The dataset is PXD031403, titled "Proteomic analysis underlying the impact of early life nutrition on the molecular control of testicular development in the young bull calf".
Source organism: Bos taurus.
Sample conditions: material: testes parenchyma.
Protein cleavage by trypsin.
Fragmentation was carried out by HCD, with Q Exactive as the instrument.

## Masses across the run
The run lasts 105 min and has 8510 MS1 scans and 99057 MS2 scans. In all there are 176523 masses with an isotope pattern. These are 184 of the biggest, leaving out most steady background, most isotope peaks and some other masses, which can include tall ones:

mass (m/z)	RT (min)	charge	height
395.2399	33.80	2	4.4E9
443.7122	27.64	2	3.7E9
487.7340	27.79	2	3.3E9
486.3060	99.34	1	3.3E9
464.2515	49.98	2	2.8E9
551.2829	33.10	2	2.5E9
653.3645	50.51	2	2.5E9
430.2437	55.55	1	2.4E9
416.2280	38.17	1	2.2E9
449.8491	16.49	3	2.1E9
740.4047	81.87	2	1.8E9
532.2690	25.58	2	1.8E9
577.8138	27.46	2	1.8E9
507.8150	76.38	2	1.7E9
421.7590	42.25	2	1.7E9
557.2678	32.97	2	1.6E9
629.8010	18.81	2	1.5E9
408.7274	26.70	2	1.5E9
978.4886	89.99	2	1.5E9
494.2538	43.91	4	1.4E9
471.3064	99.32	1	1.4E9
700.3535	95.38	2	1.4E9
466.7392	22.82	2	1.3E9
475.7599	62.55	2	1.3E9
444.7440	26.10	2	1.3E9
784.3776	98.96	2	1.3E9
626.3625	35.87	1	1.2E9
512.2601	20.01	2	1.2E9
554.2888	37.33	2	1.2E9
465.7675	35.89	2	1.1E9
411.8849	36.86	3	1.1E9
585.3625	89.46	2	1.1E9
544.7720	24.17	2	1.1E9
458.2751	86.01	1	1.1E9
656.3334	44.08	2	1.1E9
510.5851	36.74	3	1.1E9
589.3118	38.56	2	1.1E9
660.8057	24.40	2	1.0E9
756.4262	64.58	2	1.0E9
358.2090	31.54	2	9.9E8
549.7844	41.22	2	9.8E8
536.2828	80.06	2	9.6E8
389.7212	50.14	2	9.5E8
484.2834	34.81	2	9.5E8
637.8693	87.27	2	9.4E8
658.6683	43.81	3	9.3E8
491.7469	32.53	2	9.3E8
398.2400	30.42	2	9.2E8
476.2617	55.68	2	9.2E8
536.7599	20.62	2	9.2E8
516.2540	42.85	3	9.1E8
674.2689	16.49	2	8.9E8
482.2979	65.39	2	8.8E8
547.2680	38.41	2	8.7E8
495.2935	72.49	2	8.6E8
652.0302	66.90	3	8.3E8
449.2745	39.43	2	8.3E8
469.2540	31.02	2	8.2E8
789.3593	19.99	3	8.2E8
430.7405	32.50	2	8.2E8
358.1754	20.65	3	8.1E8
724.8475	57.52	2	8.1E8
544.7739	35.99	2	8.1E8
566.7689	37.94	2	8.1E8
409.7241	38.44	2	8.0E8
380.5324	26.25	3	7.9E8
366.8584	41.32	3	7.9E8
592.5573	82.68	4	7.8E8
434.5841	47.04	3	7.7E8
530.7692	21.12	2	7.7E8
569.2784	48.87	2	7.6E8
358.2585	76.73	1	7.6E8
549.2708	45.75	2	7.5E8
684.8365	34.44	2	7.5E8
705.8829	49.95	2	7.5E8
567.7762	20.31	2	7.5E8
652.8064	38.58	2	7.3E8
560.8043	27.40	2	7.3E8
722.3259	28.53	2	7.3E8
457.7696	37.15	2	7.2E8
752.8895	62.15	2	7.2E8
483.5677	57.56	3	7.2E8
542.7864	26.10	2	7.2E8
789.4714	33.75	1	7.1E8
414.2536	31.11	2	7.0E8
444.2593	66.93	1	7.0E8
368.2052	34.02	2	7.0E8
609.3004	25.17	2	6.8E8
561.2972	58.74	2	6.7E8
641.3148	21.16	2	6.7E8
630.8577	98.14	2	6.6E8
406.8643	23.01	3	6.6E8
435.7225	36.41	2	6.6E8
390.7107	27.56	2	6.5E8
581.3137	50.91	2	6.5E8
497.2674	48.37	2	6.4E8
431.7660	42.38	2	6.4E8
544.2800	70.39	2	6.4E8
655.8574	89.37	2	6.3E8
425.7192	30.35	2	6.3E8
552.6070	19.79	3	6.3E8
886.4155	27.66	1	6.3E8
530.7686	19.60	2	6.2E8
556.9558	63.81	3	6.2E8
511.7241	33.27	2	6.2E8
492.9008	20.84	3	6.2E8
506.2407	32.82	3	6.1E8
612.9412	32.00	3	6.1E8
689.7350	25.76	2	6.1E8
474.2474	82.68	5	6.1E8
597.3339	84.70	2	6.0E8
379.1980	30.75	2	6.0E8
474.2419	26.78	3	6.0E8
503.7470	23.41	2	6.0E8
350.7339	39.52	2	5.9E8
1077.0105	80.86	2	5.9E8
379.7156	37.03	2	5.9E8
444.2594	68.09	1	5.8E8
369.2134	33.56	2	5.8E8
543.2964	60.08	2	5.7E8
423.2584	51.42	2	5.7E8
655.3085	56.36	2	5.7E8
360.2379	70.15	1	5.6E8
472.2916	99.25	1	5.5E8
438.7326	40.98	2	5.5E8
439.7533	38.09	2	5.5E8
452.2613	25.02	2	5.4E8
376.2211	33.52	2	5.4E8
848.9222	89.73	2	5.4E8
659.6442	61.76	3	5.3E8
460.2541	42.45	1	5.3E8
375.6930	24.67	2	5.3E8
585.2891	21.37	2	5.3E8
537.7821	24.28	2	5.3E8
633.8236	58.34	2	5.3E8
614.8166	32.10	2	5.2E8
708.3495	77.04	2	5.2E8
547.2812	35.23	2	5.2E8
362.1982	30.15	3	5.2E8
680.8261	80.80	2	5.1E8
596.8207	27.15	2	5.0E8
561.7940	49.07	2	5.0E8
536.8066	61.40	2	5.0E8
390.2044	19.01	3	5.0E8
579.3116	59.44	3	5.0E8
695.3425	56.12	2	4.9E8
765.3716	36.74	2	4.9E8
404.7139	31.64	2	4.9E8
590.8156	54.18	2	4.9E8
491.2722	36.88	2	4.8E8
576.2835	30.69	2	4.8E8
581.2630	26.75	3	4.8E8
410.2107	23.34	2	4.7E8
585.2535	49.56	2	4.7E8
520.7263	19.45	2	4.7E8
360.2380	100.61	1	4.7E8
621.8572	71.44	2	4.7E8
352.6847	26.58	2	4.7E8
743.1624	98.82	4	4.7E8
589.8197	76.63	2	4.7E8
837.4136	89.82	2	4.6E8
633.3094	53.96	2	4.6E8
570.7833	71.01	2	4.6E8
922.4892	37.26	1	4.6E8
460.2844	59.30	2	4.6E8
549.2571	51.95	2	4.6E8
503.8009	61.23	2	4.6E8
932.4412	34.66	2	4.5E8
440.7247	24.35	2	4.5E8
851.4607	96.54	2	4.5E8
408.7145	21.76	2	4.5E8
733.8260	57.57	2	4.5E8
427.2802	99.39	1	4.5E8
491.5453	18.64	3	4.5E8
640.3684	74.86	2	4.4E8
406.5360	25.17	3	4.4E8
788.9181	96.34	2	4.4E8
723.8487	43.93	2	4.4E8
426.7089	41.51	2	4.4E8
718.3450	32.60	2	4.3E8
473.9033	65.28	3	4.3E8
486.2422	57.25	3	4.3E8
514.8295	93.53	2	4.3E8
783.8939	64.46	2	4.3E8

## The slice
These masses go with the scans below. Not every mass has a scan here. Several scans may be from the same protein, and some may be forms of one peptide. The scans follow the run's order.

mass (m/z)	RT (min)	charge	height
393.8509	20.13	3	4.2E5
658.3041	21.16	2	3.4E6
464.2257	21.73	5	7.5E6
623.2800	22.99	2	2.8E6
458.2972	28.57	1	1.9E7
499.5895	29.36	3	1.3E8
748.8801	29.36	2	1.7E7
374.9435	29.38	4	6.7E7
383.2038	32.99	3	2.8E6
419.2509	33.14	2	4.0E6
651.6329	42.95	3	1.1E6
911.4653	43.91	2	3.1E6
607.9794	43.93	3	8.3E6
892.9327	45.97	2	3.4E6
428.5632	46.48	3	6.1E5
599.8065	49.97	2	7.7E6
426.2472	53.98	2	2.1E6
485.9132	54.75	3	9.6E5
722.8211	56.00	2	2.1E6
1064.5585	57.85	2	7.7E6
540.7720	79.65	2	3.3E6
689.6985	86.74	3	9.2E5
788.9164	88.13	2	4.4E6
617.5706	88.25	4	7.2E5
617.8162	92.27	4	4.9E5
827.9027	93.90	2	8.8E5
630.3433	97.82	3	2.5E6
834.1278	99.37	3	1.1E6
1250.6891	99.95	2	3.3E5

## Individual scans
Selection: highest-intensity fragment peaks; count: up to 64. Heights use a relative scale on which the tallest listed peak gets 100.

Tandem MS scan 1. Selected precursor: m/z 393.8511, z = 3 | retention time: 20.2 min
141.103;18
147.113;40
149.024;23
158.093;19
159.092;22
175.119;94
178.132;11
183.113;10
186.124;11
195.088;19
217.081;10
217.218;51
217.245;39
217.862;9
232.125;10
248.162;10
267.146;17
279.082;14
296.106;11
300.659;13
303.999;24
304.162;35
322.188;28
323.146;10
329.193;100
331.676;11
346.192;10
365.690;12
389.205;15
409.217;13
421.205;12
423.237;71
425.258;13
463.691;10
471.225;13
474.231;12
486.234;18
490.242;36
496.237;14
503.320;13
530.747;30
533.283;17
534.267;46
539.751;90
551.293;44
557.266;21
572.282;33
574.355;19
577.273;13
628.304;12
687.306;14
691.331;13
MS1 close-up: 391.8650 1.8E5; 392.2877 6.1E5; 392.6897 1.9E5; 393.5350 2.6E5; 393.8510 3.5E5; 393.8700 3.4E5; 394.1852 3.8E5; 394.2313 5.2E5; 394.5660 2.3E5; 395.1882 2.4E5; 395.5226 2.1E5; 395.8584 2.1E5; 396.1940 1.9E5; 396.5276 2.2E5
Hits:
  TSREESWER (very high, 99%)
Peak assignments:
175.119,y(1) +R
304.162,y(2) +E
490.242,y(3) +W
577.273,y(4) +S
496.237,y(7)++ +REE
539.751,y(8)++ +S
474.231,b(4)
158.093,y(1)-NH3
530.747,y(8)-H2O++
159.092,immonium W

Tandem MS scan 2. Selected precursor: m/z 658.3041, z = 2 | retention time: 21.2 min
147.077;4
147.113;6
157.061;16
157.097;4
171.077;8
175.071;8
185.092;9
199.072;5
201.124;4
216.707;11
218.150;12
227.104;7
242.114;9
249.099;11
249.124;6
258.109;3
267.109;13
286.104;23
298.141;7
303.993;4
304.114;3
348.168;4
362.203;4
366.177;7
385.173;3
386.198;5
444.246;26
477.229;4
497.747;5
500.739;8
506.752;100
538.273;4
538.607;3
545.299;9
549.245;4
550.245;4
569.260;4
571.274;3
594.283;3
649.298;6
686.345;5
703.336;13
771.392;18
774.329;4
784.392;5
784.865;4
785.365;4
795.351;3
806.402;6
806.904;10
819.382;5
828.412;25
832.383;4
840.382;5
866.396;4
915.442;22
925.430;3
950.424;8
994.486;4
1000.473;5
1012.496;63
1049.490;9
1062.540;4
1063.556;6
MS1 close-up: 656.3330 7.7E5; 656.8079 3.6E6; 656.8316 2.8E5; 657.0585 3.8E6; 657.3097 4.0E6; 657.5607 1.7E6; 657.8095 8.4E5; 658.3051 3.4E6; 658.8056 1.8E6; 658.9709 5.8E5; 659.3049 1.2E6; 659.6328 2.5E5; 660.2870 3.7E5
Hits:
  SSEPSGPETPEAK (very high, 99%)
Peak assignments:
147.113,y(1) +K
218.150,y(2) +A
444.246,y(4) +PE
545.299,y(5) +T
771.392,y(7) +PE
386.198,y(7)++
828.412,y(8) +G
915.442,y(9) +S
1012.496,y(10) +P
506.752,y(10)++
571.274,y(11)++ +E
175.071,b(2) +SS
304.114,b(3) +E
201.124,y(2)-NH3
994.486,y(10)-H2O
497.747,y(10)-H2O++
157.061,b(2)-H2O
286.104,b(3)-H2O
147.077,a(2)
649.298,precursor-H2O++
157.097,PS-CO internal
185.092,PS internal
227.104,EP internal
242.114,PSG internal
298.141,PEA internal
385.173,GPET internal
569.260,PSGPET internal

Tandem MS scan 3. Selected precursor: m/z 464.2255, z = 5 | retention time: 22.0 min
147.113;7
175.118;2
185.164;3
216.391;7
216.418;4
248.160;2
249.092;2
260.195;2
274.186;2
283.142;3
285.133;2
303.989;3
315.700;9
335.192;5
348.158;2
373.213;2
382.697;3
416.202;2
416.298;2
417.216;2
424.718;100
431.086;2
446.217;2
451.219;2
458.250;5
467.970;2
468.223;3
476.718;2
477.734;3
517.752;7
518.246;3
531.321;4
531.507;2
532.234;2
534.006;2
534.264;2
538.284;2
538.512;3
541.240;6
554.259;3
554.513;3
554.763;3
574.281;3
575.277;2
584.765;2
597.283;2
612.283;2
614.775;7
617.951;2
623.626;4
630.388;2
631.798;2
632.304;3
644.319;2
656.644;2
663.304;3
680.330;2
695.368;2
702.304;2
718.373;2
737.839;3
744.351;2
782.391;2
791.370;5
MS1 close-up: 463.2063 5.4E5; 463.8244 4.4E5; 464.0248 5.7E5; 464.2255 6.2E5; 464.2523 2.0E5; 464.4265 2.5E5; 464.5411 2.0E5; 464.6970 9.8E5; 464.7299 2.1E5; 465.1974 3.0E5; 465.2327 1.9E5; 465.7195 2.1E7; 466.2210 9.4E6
Hits:
  TM(ox)VVHEKPDDLGRGGNEESTK isolated at M+2 (very high, 98%)
Peak assignments:
147.113,y(1) +K
248.160,y(2) +T
335.192,y(3) +S
517.752,y(10)++
574.281,y(11)++ +L
631.798,y(12)++ +D
737.839,y(14)++ +PD
623.626,y(17)+++ +HEK
656.644,y(18)+++ +V
249.092,b(2) +TM(ox)
348.158,b(3) +V
584.765,b(10)++
617.951,b(17)+++
446.217,y(4)-H2O
518.246,b(9)-H2O++
632.304,b(11)-H2O++

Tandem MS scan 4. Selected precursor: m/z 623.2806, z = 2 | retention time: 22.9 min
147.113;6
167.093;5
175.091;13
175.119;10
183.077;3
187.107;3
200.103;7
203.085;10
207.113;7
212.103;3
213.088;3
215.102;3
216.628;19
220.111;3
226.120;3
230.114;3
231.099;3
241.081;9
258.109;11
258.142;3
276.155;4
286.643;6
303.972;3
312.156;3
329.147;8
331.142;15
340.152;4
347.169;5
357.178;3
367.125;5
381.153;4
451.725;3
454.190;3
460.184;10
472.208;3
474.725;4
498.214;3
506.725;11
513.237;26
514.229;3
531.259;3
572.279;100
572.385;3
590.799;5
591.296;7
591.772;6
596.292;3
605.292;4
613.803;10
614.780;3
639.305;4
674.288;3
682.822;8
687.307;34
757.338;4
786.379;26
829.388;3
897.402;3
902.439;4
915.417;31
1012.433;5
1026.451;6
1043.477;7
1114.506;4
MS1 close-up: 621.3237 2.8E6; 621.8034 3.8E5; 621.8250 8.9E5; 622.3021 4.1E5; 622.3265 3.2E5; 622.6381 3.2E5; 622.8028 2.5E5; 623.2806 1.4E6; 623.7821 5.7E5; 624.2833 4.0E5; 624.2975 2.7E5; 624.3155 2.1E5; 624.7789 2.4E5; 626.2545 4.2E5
Hits:
  MAQEVDPQGDR (very high, 99%)
Peak assignments:
175.119,y(1) +R
347.169,y(3) +GD
572.279,y(5) +PQ
286.643,y(5)++
687.307,y(6) +D
786.379,y(7) +V
915.417,y(8) +E
1043.477,y(9) +Q
1114.506,y(10) +A
203.085,b(2) +MA
331.142,b(3) +Q
460.184,b(4) +E
674.288,b(6) +VD
897.402,y(8)-H2O
1026.451,y(9)-NH3
513.237,y(9)-H2O++
175.091,a(2)
187.107,VD-CO internal
200.103,AQ internal
213.088,DP internal
215.102,VD internal
226.120,PQ internal
230.114,QE-CO internal
258.109,QE internal
312.156,VDP internal
329.147,AQE internal
357.178,QEV internal
472.208,QEVD internal

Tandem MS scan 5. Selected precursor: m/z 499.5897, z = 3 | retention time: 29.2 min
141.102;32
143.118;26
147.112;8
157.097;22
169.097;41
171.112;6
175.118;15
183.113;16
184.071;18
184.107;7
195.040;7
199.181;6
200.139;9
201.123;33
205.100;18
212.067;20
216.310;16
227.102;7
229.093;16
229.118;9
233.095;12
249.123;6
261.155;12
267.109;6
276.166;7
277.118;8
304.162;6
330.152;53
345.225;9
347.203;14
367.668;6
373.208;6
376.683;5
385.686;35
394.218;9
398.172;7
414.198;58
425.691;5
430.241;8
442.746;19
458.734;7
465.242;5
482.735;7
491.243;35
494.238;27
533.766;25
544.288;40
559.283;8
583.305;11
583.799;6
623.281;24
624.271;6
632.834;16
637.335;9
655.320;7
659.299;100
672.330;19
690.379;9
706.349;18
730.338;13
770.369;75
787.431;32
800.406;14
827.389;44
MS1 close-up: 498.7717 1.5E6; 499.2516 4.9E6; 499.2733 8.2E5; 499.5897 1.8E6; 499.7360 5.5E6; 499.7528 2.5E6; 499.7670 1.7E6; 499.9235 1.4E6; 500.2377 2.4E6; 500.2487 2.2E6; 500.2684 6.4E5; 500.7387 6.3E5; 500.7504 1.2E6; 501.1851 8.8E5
Hits:
  TMVVHEKPDDLGR (high, 90%)
Peak assignments:
175.118,y(1) +R
345.225,y(3) +LG
672.330,y(6) +PDD
465.242,y(8)++ +EK
533.766,y(9)++ +H
583.305,y(10)++ +V
632.834,y(11)++ +V
233.095,b(2) +TM
205.100,a(2)

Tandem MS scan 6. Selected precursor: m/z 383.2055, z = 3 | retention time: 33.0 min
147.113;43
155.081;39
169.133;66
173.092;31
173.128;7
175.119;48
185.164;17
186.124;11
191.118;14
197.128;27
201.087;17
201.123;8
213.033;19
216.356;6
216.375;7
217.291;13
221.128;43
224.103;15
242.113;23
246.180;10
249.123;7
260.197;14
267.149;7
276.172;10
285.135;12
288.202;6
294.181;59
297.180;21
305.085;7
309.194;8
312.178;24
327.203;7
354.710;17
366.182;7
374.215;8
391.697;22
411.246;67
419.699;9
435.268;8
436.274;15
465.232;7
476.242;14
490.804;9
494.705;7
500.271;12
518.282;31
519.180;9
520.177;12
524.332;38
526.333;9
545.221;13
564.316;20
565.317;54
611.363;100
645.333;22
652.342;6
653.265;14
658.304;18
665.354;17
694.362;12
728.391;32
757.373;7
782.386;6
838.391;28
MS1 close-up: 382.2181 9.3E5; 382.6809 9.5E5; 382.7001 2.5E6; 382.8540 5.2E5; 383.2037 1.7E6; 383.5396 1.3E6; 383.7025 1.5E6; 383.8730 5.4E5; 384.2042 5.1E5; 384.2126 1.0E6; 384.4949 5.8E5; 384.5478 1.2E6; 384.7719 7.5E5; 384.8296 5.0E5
Hits:
  PVLGKDEDFK (very high, 98%)
Peak assignments:
147.113,y(1) +K
294.181,y(2) +F
838.391,y(7)
419.699,y(7)++
476.242,y(8)++ +L
197.128,b(2) +PV
276.172,y(2)-H2O
169.133,a(2)

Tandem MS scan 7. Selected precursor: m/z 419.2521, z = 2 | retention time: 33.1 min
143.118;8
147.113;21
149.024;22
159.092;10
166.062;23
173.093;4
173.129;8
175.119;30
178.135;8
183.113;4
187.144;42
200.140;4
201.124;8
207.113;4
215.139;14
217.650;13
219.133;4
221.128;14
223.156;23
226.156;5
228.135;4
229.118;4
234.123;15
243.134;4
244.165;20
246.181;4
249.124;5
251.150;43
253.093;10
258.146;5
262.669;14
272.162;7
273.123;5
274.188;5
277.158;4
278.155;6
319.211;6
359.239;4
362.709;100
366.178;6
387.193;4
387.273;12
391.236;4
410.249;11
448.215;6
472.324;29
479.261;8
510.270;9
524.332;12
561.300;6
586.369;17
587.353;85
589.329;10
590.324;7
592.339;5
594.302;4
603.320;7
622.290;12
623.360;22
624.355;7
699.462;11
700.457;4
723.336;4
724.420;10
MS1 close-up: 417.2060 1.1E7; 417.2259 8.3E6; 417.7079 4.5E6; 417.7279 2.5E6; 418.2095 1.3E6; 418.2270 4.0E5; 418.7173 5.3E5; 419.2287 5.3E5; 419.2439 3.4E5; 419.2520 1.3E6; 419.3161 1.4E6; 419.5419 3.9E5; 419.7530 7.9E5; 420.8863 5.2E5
Hits:
  IHDLALR (very high, 99%)
Peak assignments:
175.119,y(1) +R
359.239,y(3) +AL
472.324,y(4) +L
587.353,y(5) +D
362.709,y(6)++ +H
251.150,b(2) +IH
366.178,b(3) +D
479.261,b(4) +L
223.156,a(2)
410.249,precursor-H2O++
201.124,DL-CO internal
229.118,DL internal
253.093,HD internal

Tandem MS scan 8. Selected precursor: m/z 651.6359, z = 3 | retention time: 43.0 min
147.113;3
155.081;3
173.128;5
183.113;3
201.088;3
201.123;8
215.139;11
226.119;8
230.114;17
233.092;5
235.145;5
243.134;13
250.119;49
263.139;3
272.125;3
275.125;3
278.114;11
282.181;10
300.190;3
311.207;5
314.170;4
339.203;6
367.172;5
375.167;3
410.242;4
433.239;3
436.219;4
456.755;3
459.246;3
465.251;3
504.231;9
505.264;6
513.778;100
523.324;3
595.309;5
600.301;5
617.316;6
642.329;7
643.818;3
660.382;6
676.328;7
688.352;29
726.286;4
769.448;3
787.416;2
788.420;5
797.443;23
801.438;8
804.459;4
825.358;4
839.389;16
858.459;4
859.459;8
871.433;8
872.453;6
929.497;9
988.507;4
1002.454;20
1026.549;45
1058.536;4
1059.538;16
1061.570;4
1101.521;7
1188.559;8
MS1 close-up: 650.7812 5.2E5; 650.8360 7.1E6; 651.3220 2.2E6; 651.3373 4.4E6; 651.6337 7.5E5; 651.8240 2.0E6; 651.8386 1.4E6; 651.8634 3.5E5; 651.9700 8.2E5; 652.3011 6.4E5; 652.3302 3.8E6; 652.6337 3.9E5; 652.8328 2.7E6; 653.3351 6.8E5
Hits:
  AHQEMEVEQPC(cam)IQEPK (low, 50%)
  QFKC(cam)QDDNVEGDRVSR (very low, 10%)
Another sequence also explains some of the peaks.
Peak assignments (best match):
147.113,y(1) +K
871.433,y(7)
436.219,y(7)++
726.286,b(6)
825.358,b(7) +V
Likely also present: ISVYYNEATGGK (2+), giving b(2) 201.123, b(3) 300.190, y(5) 433.239, y(7) 676.328, y(8) 839.389, y(9) 1002.454, y(10) 1101.521, y(11) 1188.559

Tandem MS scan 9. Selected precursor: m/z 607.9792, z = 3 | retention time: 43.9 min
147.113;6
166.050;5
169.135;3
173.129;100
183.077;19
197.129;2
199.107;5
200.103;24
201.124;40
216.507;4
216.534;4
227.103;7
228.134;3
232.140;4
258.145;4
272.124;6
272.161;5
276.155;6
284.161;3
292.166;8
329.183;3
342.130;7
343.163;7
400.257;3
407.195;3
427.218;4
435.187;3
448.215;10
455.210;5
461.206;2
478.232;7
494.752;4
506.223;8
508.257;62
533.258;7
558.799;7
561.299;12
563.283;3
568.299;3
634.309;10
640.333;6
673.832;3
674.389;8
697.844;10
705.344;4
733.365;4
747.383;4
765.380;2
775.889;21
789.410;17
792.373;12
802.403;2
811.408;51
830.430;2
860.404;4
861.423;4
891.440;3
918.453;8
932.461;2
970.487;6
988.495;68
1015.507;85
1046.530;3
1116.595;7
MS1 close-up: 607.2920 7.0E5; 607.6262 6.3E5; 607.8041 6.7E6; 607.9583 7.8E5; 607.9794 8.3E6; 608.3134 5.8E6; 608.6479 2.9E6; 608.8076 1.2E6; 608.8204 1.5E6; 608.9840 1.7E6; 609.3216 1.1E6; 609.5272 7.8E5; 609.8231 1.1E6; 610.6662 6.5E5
Hits:
  SLAGVDYKPVSATGAEEK (very high, 99%)
Peak assignments:
147.113,y(1) +K
276.155,y(2) +E
533.258,y(5) +GAE
634.309,y(6) +T
705.344,y(7) +A
792.373,y(8) +S
891.440,y(9) +V
988.495,y(10) +P
494.752,y(10)++
1116.595,y(11) +K
558.799,y(11)++
640.333,y(12)++ +Y
697.844,y(13)++ +D
747.383,y(14)++ +V
775.889,y(15)++ +G
811.408,y(16)++ +A
201.124,b(2) +SL
272.161,b(3) +A
329.183,b(4) +G
258.145,y(2)-H2O
970.487,y(10)-H2O
802.403,y(16)-H2O++
765.380,b(16)-NH3++
173.129,a(2)
169.135,PV-CO internal
197.129,PV internal
228.134,AGV internal
272.124,GVD internal
284.161,PVS internal
292.166,YK internal
343.163,AGVD internal
407.195,DYK internal
435.187,GVDY internal
Likely also present: AQPEDIISEGR (2+), giving b(2) 200.103, y(2) 232.140, y(4) 448.215, y(5) 561.299, y(6) 674.389, y(7) 789.410, y(8) 918.453, y(9) 1015.507

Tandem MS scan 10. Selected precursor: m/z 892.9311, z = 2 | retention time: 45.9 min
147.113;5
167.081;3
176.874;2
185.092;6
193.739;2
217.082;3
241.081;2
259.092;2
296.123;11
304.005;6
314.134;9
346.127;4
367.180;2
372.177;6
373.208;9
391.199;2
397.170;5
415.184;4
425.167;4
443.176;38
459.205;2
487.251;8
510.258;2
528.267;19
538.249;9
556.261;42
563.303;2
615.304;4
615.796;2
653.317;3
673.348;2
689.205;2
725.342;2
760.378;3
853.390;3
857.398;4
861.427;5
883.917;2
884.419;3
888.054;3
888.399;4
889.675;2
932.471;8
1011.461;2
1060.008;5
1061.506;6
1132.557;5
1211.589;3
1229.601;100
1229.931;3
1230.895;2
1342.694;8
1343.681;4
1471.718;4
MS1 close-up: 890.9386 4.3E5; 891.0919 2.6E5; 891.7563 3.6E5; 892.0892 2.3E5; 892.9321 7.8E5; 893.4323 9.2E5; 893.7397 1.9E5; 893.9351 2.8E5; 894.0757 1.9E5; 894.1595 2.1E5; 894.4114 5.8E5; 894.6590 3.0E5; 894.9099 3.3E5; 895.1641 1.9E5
Hits:
  PSEELPAEATSSVNPEK (very high, 99%)
Peak assignments:
147.113,y(1) +K
373.208,y(3) +PE
487.251,y(4) +N
673.348,y(6) +SV
760.378,y(7) +S
861.427,y(8) +T
932.471,y(9) +A
1061.506,y(10) +E
1132.557,y(11) +A
1229.601,y(12) +P
615.304,y(12)++
1342.694,y(13) +L
1471.718,y(14) +E
185.092,b(2) +PS
314.134,b(3) +E
443.176,b(4) +E
556.261,b(5) +L
653.317,b(6) +P
853.390,b(8) +AE
1211.589,y(12)-H2O
167.081,b(2)-H2O
296.123,b(3)-H2O
425.167,b(4)-H2O
538.249,b(5)-H2O
415.184,a(4)
528.267,a(5)
883.917,precursor-H2O++
884.419,precursor-NH3++
217.082,SE internal
241.081,EE-H2O internal
259.092,EE internal
346.127,SEE internal
372.177,EEL internal
459.205,SEEL internal

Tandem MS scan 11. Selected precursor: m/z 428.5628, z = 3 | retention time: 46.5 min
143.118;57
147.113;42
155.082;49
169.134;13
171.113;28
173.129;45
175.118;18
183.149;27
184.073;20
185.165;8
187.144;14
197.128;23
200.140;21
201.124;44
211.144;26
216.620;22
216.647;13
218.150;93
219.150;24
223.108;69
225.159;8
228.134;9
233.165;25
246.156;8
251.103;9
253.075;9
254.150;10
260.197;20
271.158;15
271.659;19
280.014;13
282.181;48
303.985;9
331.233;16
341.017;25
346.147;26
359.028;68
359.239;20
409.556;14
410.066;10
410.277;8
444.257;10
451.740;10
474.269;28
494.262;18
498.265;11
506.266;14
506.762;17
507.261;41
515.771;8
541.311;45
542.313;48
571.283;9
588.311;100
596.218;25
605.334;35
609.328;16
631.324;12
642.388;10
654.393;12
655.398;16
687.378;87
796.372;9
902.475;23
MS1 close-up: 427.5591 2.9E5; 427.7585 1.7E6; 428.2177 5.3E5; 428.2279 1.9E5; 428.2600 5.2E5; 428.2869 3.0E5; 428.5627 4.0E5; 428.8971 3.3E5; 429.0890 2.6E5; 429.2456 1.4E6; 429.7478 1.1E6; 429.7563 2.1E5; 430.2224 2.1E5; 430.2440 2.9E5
Hits:
  GPVQGTIHFEAK (very high, 99%)
Peak assignments:
147.113,y(1) +K
218.150,y(2) +A
494.262,y(4) +FE
631.324,y(5) +H
902.475,y(8) +GTI
451.740,y(8)++
515.771,y(9)++ +Q
409.556,y(11)+++ +PV
155.082,b(2) +GP
254.150,b(3) +V
200.140,y(2)-H2O
201.124,y(2)-NH3
506.762,y(9)-H2O++
507.261,y(9)-NH3++

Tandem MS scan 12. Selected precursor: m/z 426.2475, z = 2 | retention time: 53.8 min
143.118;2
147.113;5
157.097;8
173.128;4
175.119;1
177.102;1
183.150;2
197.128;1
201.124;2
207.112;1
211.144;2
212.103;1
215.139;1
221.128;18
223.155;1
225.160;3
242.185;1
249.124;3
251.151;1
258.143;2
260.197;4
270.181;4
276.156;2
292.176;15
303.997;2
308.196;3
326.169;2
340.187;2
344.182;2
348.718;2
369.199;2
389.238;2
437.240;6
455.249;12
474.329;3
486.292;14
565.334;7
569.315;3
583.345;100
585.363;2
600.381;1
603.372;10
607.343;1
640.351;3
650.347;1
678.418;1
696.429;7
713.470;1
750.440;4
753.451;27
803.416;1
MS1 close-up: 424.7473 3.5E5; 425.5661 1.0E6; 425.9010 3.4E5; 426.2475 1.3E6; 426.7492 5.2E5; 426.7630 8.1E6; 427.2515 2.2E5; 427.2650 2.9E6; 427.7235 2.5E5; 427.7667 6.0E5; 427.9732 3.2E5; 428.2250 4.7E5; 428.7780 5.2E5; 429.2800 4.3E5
Hits:
  TFETIIK (high, 90%)
  TFITELK (very low, 10%)
Another sequence also explains some of the peaks.
Peak assignments (best match):
147.113,y(1) +K
260.197,y(2) +I
474.329,y(4) +TI
603.372,y(5) +E
750.440,y(6) +F
249.124,b(2) +TF
242.185,y(2)-H2O
585.363,y(5)-H2O
221.128,a(2)
Likely also present: VGLPPLEK (2+), giving b(2) 157.097, b(3) 270.181, y(2) 276.156, y(3) 389.238, y(4) 486.292, y(5) 583.345, y(6) 696.429, y(7) 753.451

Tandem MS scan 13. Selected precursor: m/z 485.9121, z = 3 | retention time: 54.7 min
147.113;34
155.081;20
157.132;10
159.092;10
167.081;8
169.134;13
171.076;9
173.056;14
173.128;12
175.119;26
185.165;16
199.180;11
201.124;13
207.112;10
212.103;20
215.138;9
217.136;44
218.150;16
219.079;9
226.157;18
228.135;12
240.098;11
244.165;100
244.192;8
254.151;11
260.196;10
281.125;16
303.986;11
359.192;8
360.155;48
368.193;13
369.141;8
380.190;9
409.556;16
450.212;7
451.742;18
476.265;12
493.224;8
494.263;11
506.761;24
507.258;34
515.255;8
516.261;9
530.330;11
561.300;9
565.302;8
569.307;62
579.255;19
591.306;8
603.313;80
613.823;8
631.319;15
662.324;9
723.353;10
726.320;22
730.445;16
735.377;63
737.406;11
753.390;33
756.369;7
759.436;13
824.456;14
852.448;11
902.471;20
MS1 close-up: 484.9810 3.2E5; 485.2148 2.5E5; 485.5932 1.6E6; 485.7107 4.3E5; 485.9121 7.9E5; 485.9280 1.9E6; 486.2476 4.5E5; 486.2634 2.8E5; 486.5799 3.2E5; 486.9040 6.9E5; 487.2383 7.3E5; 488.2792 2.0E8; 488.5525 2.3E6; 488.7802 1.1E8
Relative to scan 11, the neutral mass is about 172.05 Da heavier. Shared peaks include scan 11's y(1), y(2), y(4), y(5), y(8), y(8)++ and y(11)+++.
Hits:
  GDGPVQGTIHFEAK (very high, 99%)
Peak assignments:
147.113,y(1) +K
218.150,y(2) +A
494.263,y(4) +FE
631.319,y(5) +H
902.471,y(8) +GTI
451.742,y(8)++
565.302,y(10)++ +VQ
613.823,y(11)++ +P
409.556,y(11)+++
173.056,b(2) +GD
201.124,y(2)-NH3
506.761,y(9)-H2O++
507.258,y(9)-NH3++

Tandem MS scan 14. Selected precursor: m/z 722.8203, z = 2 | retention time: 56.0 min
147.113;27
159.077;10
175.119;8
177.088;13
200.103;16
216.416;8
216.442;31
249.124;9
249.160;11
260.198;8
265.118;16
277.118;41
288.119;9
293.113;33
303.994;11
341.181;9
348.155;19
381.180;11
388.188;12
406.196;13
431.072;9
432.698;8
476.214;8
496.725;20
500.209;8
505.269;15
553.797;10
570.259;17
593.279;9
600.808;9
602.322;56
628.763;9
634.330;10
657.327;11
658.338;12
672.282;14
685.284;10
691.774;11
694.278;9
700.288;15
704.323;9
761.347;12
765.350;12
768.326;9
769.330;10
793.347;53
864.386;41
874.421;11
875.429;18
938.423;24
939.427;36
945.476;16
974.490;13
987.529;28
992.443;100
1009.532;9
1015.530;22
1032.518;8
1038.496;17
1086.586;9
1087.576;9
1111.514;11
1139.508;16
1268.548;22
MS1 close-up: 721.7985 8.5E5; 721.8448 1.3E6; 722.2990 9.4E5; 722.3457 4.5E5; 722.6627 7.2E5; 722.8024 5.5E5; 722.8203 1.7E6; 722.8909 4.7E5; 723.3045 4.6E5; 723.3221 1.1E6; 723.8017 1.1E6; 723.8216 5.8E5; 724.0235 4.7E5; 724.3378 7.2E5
Hits:
  DSGRDYVAQFEAS (very high, 99%)
Peak assignments:
177.088,y(2) +AS
593.279,y(10)++
694.278,b(6)
793.347,b(7) +V
864.386,b(8) +A
432.698,b(8)++
992.443,b(9) +Q
496.725,b(9)++
1139.508,b(10) +F
570.259,b(10)++
1268.548,b(11) +E
159.077,y(2)-H2O
288.119,y(3)-H2O
765.350,a(7)
1111.514,a(10)
348.155,FEA internal
476.214,AQFE internal

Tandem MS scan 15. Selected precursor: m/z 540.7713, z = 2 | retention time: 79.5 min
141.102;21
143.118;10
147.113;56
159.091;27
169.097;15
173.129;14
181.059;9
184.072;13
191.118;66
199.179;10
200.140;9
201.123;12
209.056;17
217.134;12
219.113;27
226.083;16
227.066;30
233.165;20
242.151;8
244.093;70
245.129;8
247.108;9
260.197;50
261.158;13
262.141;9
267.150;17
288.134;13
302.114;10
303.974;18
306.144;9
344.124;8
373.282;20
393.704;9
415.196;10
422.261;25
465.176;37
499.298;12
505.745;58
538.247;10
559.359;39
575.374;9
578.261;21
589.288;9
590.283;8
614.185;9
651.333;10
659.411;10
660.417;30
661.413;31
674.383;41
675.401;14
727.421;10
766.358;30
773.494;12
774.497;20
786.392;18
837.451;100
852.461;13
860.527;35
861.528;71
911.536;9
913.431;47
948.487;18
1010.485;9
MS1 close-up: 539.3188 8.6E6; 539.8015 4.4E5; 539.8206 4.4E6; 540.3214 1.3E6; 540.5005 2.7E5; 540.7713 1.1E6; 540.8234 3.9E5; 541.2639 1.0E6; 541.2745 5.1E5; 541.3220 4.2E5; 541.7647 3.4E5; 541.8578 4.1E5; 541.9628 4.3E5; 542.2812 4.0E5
Hits:
  DQYDWLLK (very high, 99%)
Peak assignments:
147.113,y(1) +K
260.197,y(2) +L
373.282,y(3) +L
559.359,y(4) +W
674.383,y(5) +D
837.451,y(6) +Y
244.093,b(2) +DQ
948.487,y(7)-NH3
226.083,b(2)-H2O
227.066,b(2)-NH3
415.196,DWL internal
465.176,YDW internal
578.261,YDWL internal
159.091,immonium W

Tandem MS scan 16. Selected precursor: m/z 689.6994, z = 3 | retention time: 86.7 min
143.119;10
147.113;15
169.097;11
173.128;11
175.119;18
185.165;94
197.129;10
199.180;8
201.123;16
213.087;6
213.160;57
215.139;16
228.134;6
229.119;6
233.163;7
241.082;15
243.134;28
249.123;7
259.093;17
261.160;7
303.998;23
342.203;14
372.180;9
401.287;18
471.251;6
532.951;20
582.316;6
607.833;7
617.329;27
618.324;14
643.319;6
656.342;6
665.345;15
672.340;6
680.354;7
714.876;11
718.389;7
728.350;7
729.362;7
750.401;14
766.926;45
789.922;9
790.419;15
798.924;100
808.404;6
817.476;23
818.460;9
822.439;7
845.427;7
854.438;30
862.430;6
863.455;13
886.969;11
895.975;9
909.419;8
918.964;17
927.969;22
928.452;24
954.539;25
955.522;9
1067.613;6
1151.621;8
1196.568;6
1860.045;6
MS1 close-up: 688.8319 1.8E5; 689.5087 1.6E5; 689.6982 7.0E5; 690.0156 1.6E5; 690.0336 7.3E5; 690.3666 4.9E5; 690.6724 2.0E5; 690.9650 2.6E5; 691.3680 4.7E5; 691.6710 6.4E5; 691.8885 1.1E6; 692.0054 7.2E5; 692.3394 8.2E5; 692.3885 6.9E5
Hits:
  VLEEPAVDM(ox)LHTVTDIIR (very high, 99%)
Peak assignments:
175.119,y(1) +R
401.287,y(3) +II
817.476,y(7)
954.539,y(8) +H
1067.613,y(9) +L
607.833,y(10)++ +M(ox)
665.345,y(11)++ +D
714.876,y(12)++ +V
750.401,y(13)++ +A
798.924,y(14)++ +P
863.455,y(15)++ +E
927.969,y(16)++ +E
213.160,b(2) +VL
342.203,b(3) +E
656.342,y(11)-H2O++
766.926,y(14)-CH4SO++
789.922,y(14)-H2O++
790.419,y(14)-NH3++
854.438,y(15)-H2O++
895.975,y(16)-CH4SO++
918.964,y(16)-H2O++
185.165,a(2)
169.097,PA internal
173.128,TV-CO internal
201.123,TV internal
215.139,LE-CO internal
229.119,DI internal
241.082,EE-H2O internal
243.134,LE internal
259.093,EE internal
372.180,LEE internal

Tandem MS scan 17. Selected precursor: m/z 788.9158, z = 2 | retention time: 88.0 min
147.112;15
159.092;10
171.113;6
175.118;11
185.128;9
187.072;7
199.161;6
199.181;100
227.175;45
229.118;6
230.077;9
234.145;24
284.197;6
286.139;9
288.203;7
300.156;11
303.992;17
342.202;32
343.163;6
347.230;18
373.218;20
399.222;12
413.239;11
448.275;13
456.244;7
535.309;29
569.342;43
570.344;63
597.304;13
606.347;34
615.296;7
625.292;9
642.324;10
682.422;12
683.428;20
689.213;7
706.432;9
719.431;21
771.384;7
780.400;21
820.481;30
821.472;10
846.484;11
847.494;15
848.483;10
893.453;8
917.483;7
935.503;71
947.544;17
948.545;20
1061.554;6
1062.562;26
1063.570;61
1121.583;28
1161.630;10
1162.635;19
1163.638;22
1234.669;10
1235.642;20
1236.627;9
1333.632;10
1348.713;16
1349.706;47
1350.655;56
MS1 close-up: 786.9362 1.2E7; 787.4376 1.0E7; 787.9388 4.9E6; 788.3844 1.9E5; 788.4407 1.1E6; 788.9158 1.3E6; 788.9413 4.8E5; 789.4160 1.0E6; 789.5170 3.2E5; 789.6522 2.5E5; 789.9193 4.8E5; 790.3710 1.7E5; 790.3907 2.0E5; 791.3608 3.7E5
Hits:
  LLDNWDTLASTLSK (very high, 99%)
Peak assignments:
147.112,y(1) +K
234.145,y(2) +S
347.230,y(3) +L
448.275,y(4) +T
535.309,y(5) +S
606.347,y(6) +A
719.431,y(7) +L
820.481,y(8) +T
935.503,y(9) +D
1121.583,y(10) +W
1350.655,y(12) +DN
227.175,b(2) +LL
342.202,b(3) +D
456.244,b(4) +N
642.324,b(5) +W
1333.632,y(12)-NH3
625.292,b(5)-NH3
199.181,a(2)
780.400,precursor-NH3++
185.128,LA internal
229.118,LD internal
230.077,DN internal
343.163,LDN internal
159.092,immonium W

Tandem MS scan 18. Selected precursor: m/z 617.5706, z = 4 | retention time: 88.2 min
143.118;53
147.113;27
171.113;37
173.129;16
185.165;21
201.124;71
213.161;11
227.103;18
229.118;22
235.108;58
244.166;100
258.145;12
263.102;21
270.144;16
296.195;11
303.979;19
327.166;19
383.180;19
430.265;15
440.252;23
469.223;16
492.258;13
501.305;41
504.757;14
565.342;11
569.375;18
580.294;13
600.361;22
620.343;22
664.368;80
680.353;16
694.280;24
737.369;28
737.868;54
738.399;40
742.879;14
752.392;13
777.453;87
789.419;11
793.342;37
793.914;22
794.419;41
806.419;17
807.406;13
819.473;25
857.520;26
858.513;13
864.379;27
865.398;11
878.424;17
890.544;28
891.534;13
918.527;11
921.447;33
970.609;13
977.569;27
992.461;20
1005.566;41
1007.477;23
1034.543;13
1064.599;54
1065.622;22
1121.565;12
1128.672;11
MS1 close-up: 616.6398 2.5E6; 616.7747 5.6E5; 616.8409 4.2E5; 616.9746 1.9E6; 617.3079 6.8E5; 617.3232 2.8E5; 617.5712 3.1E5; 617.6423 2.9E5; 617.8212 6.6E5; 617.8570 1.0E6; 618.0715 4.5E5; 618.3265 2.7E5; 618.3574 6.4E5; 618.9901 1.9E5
Hits:
  DSGRDYVAQFEASALGK(cam)QLNLK (very low, 35%)
Peak assignments:
147.113,y(1) +K
244.166,y(4)++ +LNL
857.520,y(7) +GK(cam)Q
970.609,y(8) +L
1128.672,y(10) +SA
600.361,y(11)++ +A
694.280,b(6)
793.342,b(7) +V
864.379,b(8) +A

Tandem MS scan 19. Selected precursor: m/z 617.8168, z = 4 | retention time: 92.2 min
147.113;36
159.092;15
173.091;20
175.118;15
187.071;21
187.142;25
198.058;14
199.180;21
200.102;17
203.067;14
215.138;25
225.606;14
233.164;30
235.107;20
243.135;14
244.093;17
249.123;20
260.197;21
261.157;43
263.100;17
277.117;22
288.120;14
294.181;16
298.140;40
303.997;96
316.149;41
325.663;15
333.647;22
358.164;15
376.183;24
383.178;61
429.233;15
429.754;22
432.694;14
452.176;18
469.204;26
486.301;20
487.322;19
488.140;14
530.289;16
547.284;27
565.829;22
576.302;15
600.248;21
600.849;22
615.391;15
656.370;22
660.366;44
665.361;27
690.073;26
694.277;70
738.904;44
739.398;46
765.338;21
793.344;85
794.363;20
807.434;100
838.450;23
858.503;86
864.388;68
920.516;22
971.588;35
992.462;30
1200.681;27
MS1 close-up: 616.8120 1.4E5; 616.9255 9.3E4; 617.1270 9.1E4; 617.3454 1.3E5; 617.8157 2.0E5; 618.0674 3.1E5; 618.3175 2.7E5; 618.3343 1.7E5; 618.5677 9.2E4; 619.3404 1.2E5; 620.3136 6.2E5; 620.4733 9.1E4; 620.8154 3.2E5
Relative to scan 14, this peptide measures about 1023.61 Da heavier. Shared peaks include scan 14's b(6), b(7), b(8) and b(8)++. Moved by the same mass: that scan's y(2) to 1200.681 (y(11) here).
Hits:
  DSGRDYVAQFEASALGK(cm)QLNLK (moderate, 70%)
Peak assignments:
147.113,y(1) +K
260.197,y(2) +L
487.322,y(4) +LN
615.391,y(5) +Q
858.503,y(7) +GK(cm)
429.754,y(7)++
971.588,y(8) +L
486.301,y(8)++
1200.681,y(11) +ASA
600.849,y(11)++
665.361,y(12)++ +E
738.904,y(13)++ +F
838.450,y(15)++ +AQ
203.067,b(2) +DS
694.277,b(6)
793.344,b(7) +V
864.388,b(8) +A
432.694,b(8)++
656.370,y(12)-H2O++
288.120,EAS internal

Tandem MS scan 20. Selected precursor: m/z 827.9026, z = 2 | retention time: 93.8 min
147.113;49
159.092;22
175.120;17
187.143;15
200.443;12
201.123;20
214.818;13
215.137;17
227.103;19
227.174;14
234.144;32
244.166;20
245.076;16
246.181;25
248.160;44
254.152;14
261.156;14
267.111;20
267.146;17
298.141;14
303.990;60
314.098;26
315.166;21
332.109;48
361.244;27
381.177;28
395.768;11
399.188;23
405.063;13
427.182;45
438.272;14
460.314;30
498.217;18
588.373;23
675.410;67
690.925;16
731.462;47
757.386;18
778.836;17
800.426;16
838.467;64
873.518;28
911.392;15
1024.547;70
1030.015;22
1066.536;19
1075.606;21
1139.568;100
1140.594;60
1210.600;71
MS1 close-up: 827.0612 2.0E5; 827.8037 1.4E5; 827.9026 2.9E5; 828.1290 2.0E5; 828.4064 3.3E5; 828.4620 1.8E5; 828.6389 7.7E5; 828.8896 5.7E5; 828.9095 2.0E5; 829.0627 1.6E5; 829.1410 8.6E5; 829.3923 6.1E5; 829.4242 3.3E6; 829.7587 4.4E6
Hits:
  EDSLADWYSQVITK (very high, 99%)
Peak assignments:
147.113,y(1) +K
248.160,y(2) +T
361.244,y(3) +I
460.314,y(4) +V
588.373,y(5) +Q
675.410,y(6) +S
838.467,y(7) +Y
1024.547,y(8) +W
1139.568,y(9) +D
1210.600,y(10) +A
245.076,b(2) +ED
332.109,b(3) +S
314.098,b(3)-H2O
427.182,b(4)-H2O
498.217,b(5)-H2O
187.143,IT-CO internal
201.123,SL internal
215.137,IT internal
315.166,SQV internal
159.092,immonium W

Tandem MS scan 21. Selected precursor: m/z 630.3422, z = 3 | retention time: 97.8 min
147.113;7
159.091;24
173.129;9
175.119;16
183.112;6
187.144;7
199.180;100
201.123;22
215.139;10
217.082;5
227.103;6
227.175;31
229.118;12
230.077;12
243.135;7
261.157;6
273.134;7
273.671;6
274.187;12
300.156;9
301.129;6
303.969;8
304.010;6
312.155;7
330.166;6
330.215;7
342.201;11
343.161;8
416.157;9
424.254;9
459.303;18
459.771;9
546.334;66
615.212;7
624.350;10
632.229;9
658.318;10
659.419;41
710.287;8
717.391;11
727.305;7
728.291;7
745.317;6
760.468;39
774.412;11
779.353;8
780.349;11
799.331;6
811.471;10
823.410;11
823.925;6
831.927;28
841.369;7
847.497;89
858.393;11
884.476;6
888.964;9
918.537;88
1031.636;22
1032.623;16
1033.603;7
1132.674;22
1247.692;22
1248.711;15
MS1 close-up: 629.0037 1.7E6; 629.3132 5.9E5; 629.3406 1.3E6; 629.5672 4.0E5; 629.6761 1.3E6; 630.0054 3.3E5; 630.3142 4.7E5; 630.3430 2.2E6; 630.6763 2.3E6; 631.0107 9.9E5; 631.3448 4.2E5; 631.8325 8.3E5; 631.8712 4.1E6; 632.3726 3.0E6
Compared with scan 17, the neutral mass is about 312.19 Da heavier. Shared peaks include scan 17's b(2) and b(3). Moved by the same mass: that scan's y(1) to 459.303 (y(3) here), y(2) to 546.334 (y(4) here), y(3) to 659.419 (y(5) here), y(4) to 760.468 (y(6) here), y(5) to 847.497 (y(7) here).
Hits:
  LLDNWDTLASTLSK(cam)VR (high, 90%)
Peak assignments:
175.119,y(1) +R
274.187,y(2) +V
459.303,y(3) +K(cam)
546.334,y(4) +S
273.671,y(4)++
659.419,y(5) +L
330.215,y(5)++
760.468,y(6) +T
847.497,y(7) +S
424.254,y(7)++
918.537,y(8) +A
459.771,y(8)++
1132.674,y(10) +TL
1247.692,y(11) +D
624.350,y(11)++
717.391,y(12)++ +W
774.412,y(13)++ +N
831.927,y(14)++ +D
227.175,b(2) +LL
342.201,b(3) +D
858.393,b(7)
823.410,y(14)-NH3++
841.369,b(7)-NH3
199.180,a(2)
173.129,LS-CO internal
183.112,LS-H2O internal
187.144,TL-CO internal
201.123,LS internal
215.139,TL internal
217.082,DT internal
229.118,LD internal
230.077,DN internal
273.134,NW-CO internal
301.129,NW internal
312.155,DTL-H2O internal
330.166,DTL internal
343.161,LDN internal
416.157,DNW internal
159.091,immonium W

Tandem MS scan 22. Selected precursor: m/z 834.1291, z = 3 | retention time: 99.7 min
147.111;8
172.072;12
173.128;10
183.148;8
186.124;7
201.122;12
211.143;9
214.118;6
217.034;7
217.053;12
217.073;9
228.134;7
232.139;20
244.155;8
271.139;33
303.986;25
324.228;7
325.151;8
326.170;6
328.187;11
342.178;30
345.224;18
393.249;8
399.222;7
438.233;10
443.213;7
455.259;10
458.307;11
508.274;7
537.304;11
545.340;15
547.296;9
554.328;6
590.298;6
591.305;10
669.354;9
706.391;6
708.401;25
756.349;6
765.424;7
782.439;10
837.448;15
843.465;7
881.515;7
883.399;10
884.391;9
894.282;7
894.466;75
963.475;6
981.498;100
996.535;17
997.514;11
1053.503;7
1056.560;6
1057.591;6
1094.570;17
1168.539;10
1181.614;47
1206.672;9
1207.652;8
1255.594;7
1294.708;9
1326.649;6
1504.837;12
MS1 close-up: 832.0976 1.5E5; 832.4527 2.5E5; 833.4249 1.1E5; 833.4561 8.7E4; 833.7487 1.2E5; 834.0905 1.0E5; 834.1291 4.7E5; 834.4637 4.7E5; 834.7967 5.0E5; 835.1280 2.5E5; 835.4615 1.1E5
Hits:
  NGVAIVDIVDPLISLSGEYSIIGR (very high, 99%)
Peak assignments:
232.139,y(2) +GR
345.224,y(3) +I
458.307,y(4) +I
545.340,y(5) +S
708.401,y(6) +Y
837.448,y(7) +E
894.466,y(8) +G
981.498,y(9) +S
1094.570,y(10) +L
1181.614,y(11) +S
591.305,y(11)++
1294.708,y(12) +I
1504.837,y(14) +PL
172.072,b(2) +NG
271.139,b(3) +V
342.178,b(4) +A
455.259,b(5) +I
554.328,b(6) +V
669.354,b(7) +D
782.439,b(8) +I
881.515,b(9) +V
996.535,b(10) +D
1206.672,b(12) +PL
325.151,b(4)-NH3
438.233,b(5)-NH3
537.304,b(6)-NH3
173.128,IS-CO internal
183.148,PL-CO internal
201.122,IS internal
211.143,PL internal
228.134,GVA internal
324.228,PLI internal
326.170,DPL internal
328.187,IVD internal
399.222,AIVD internal
443.213,DIVD internal

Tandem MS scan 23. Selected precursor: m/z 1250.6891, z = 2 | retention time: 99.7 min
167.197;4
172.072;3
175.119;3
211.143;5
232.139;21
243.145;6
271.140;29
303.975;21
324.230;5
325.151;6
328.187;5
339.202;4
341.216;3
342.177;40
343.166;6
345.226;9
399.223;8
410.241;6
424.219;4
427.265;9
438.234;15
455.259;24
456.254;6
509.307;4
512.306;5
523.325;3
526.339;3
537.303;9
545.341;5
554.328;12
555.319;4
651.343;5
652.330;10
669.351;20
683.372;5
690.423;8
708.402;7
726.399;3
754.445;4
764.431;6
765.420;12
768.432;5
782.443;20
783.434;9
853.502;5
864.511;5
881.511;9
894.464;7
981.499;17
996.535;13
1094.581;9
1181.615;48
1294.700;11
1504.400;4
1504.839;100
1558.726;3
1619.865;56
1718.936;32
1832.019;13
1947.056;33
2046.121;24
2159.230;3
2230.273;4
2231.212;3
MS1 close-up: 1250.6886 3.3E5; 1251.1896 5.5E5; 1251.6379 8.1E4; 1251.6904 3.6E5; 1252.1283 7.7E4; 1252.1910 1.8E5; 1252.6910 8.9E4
The same neutral mass as scan 22, in a different charge state and at about the same time. Recurring here: scan 22's y(5), y(6), y(8), y(9), y(10), y(11), y(12) and y(14).
Hits:
  NGVAIVDIVDPLISLSGEYSIIGR (very high, 99%)
Peak assignments:
175.119,y(1) +R
232.139,y(2) +G
345.226,y(3) +I
545.341,y(5) +SI
708.402,y(6) +Y
894.464,y(8) +GE
981.499,y(9) +S
1094.581,y(10) +L
1181.615,y(11) +S
1294.700,y(12) +I
1504.839,y(14) +PL
1619.865,y(15) +D
1718.936,y(16) +V
1832.019,y(17) +I
1947.056,y(18) +D
2046.121,y(19) +V
172.072,b(2) +NG
271.140,b(3) +V
342.177,b(4) +A
455.259,b(5) +I
554.328,b(6) +V
669.351,b(7) +D
782.443,b(8) +I
881.511,b(9) +V
996.535,b(10) +D
325.151,b(4)-NH3
438.234,b(5)-NH3
537.303,b(6)-NH3
651.343,b(7)-H2O
652.330,b(7)-NH3
764.431,b(8)-H2O
765.420,b(8)-NH3
243.145,a(3)
427.265,a(5)
754.445,a(8)
211.143,PL internal
324.230,PLI internal
328.187,IVD internal
341.216,GVAI internal
399.223,AIVD internal

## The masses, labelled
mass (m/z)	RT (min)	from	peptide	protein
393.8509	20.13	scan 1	TSREESWER	LUC7L
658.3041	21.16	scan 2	SSEPSGPETPEAK	EPRS1
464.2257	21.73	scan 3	TM(ox)VVHEKPDDLGRGGNEESTK isolated at M+2	SOD1
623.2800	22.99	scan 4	MAQEVDPQGDR	MX1
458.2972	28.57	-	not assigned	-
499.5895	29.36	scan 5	TMVVHEKPDDLGR	SOD1
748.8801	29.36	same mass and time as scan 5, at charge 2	TMVVHEKPDDLGR	SOD1
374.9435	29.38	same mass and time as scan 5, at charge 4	TMVVHEKPDDLGR	SOD1
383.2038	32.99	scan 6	PVLGKDEDFK	EPRS1
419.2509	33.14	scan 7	IHDLALR	LUC7L
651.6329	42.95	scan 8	AHQEMEVEQPC(cam)IQEPK (only a guess)	SCAF4, if the peptide is right
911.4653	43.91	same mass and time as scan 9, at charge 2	SLAGVDYKPVSATGAEEK	EPRS1
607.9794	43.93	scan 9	SLAGVDYKPVSATGAEEK	EPRS1
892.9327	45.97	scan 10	PSEELPAEATSSVNPEK	SCAF4
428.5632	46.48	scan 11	GPVQGTIHFEAK	SOD1
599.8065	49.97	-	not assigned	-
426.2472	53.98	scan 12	TFETIIK	MX1
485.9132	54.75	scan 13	GDGPVQGTIHFEAK	SOD1
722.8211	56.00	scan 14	DSGRDYVAQFEAS	APOA1
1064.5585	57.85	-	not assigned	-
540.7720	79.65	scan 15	DQYDWLLK	MX1
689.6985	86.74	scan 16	VLEEPAVDM(ox)LHTVTDIIR	MX1
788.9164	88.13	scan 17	LLDNWDTLASTLSK	APOA1
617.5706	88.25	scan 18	DSGRDYVAQFEASALGK(cam)QLNLK (only a guess)	APOA1, if the peptide is right
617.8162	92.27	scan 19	DSGRDYVAQFEASALGK(cm)QLNLK (uncertain)	APOA1, if the peptide is right
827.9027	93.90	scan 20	EDSLADWYSQVITK	EPRS1
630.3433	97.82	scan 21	LLDNWDTLASTLSK(cam)VR	APOA1
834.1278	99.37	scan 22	NGVAIVDIVDPLISLSGEYSIIGR	SOD1
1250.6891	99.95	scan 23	NGVAIVDIVDPLISLSGEYSIIGR	SOD1

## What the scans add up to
- Scans 1 and 7: 2 peptides of LUC7 like (LUC7L, F1MMH3). These scans cover residues 62-68 and 331-339 of its 371 residues.
- Scans 2, 6, 9 and 20: 4 peptides of Bifunctional glutamate/proline--tRNA ligase (EPRS1, A0AAA9TMZ2). These scans cover residues 640-649, 896-908, 950-967 and 1027-1040 of its 1518 residues.
- Scans 3, 5, 11, 13, 22 and 23: 5 peptides of Superoxide dismutase [Cu-Zn] (SOD1, P00442). These scans cover residues 11-24 and 91-135 of its 152 residues.
- Scans 4, 12, 15 and 16: 4 peptides of Interferon-induced GTP-binding protein Mx1 (MX1, P79135). These scans cover residues 220-230, 442-448, 453-470 and 610-617 of its 648 residues.
- Scans 14, 17 and 21: 3 peptides of Apolipoprotein A-I (APOA1, P15497). These scans cover residues 47-59 and 69-84 of its 265 residues. Scans 18 and 19 may belong here too.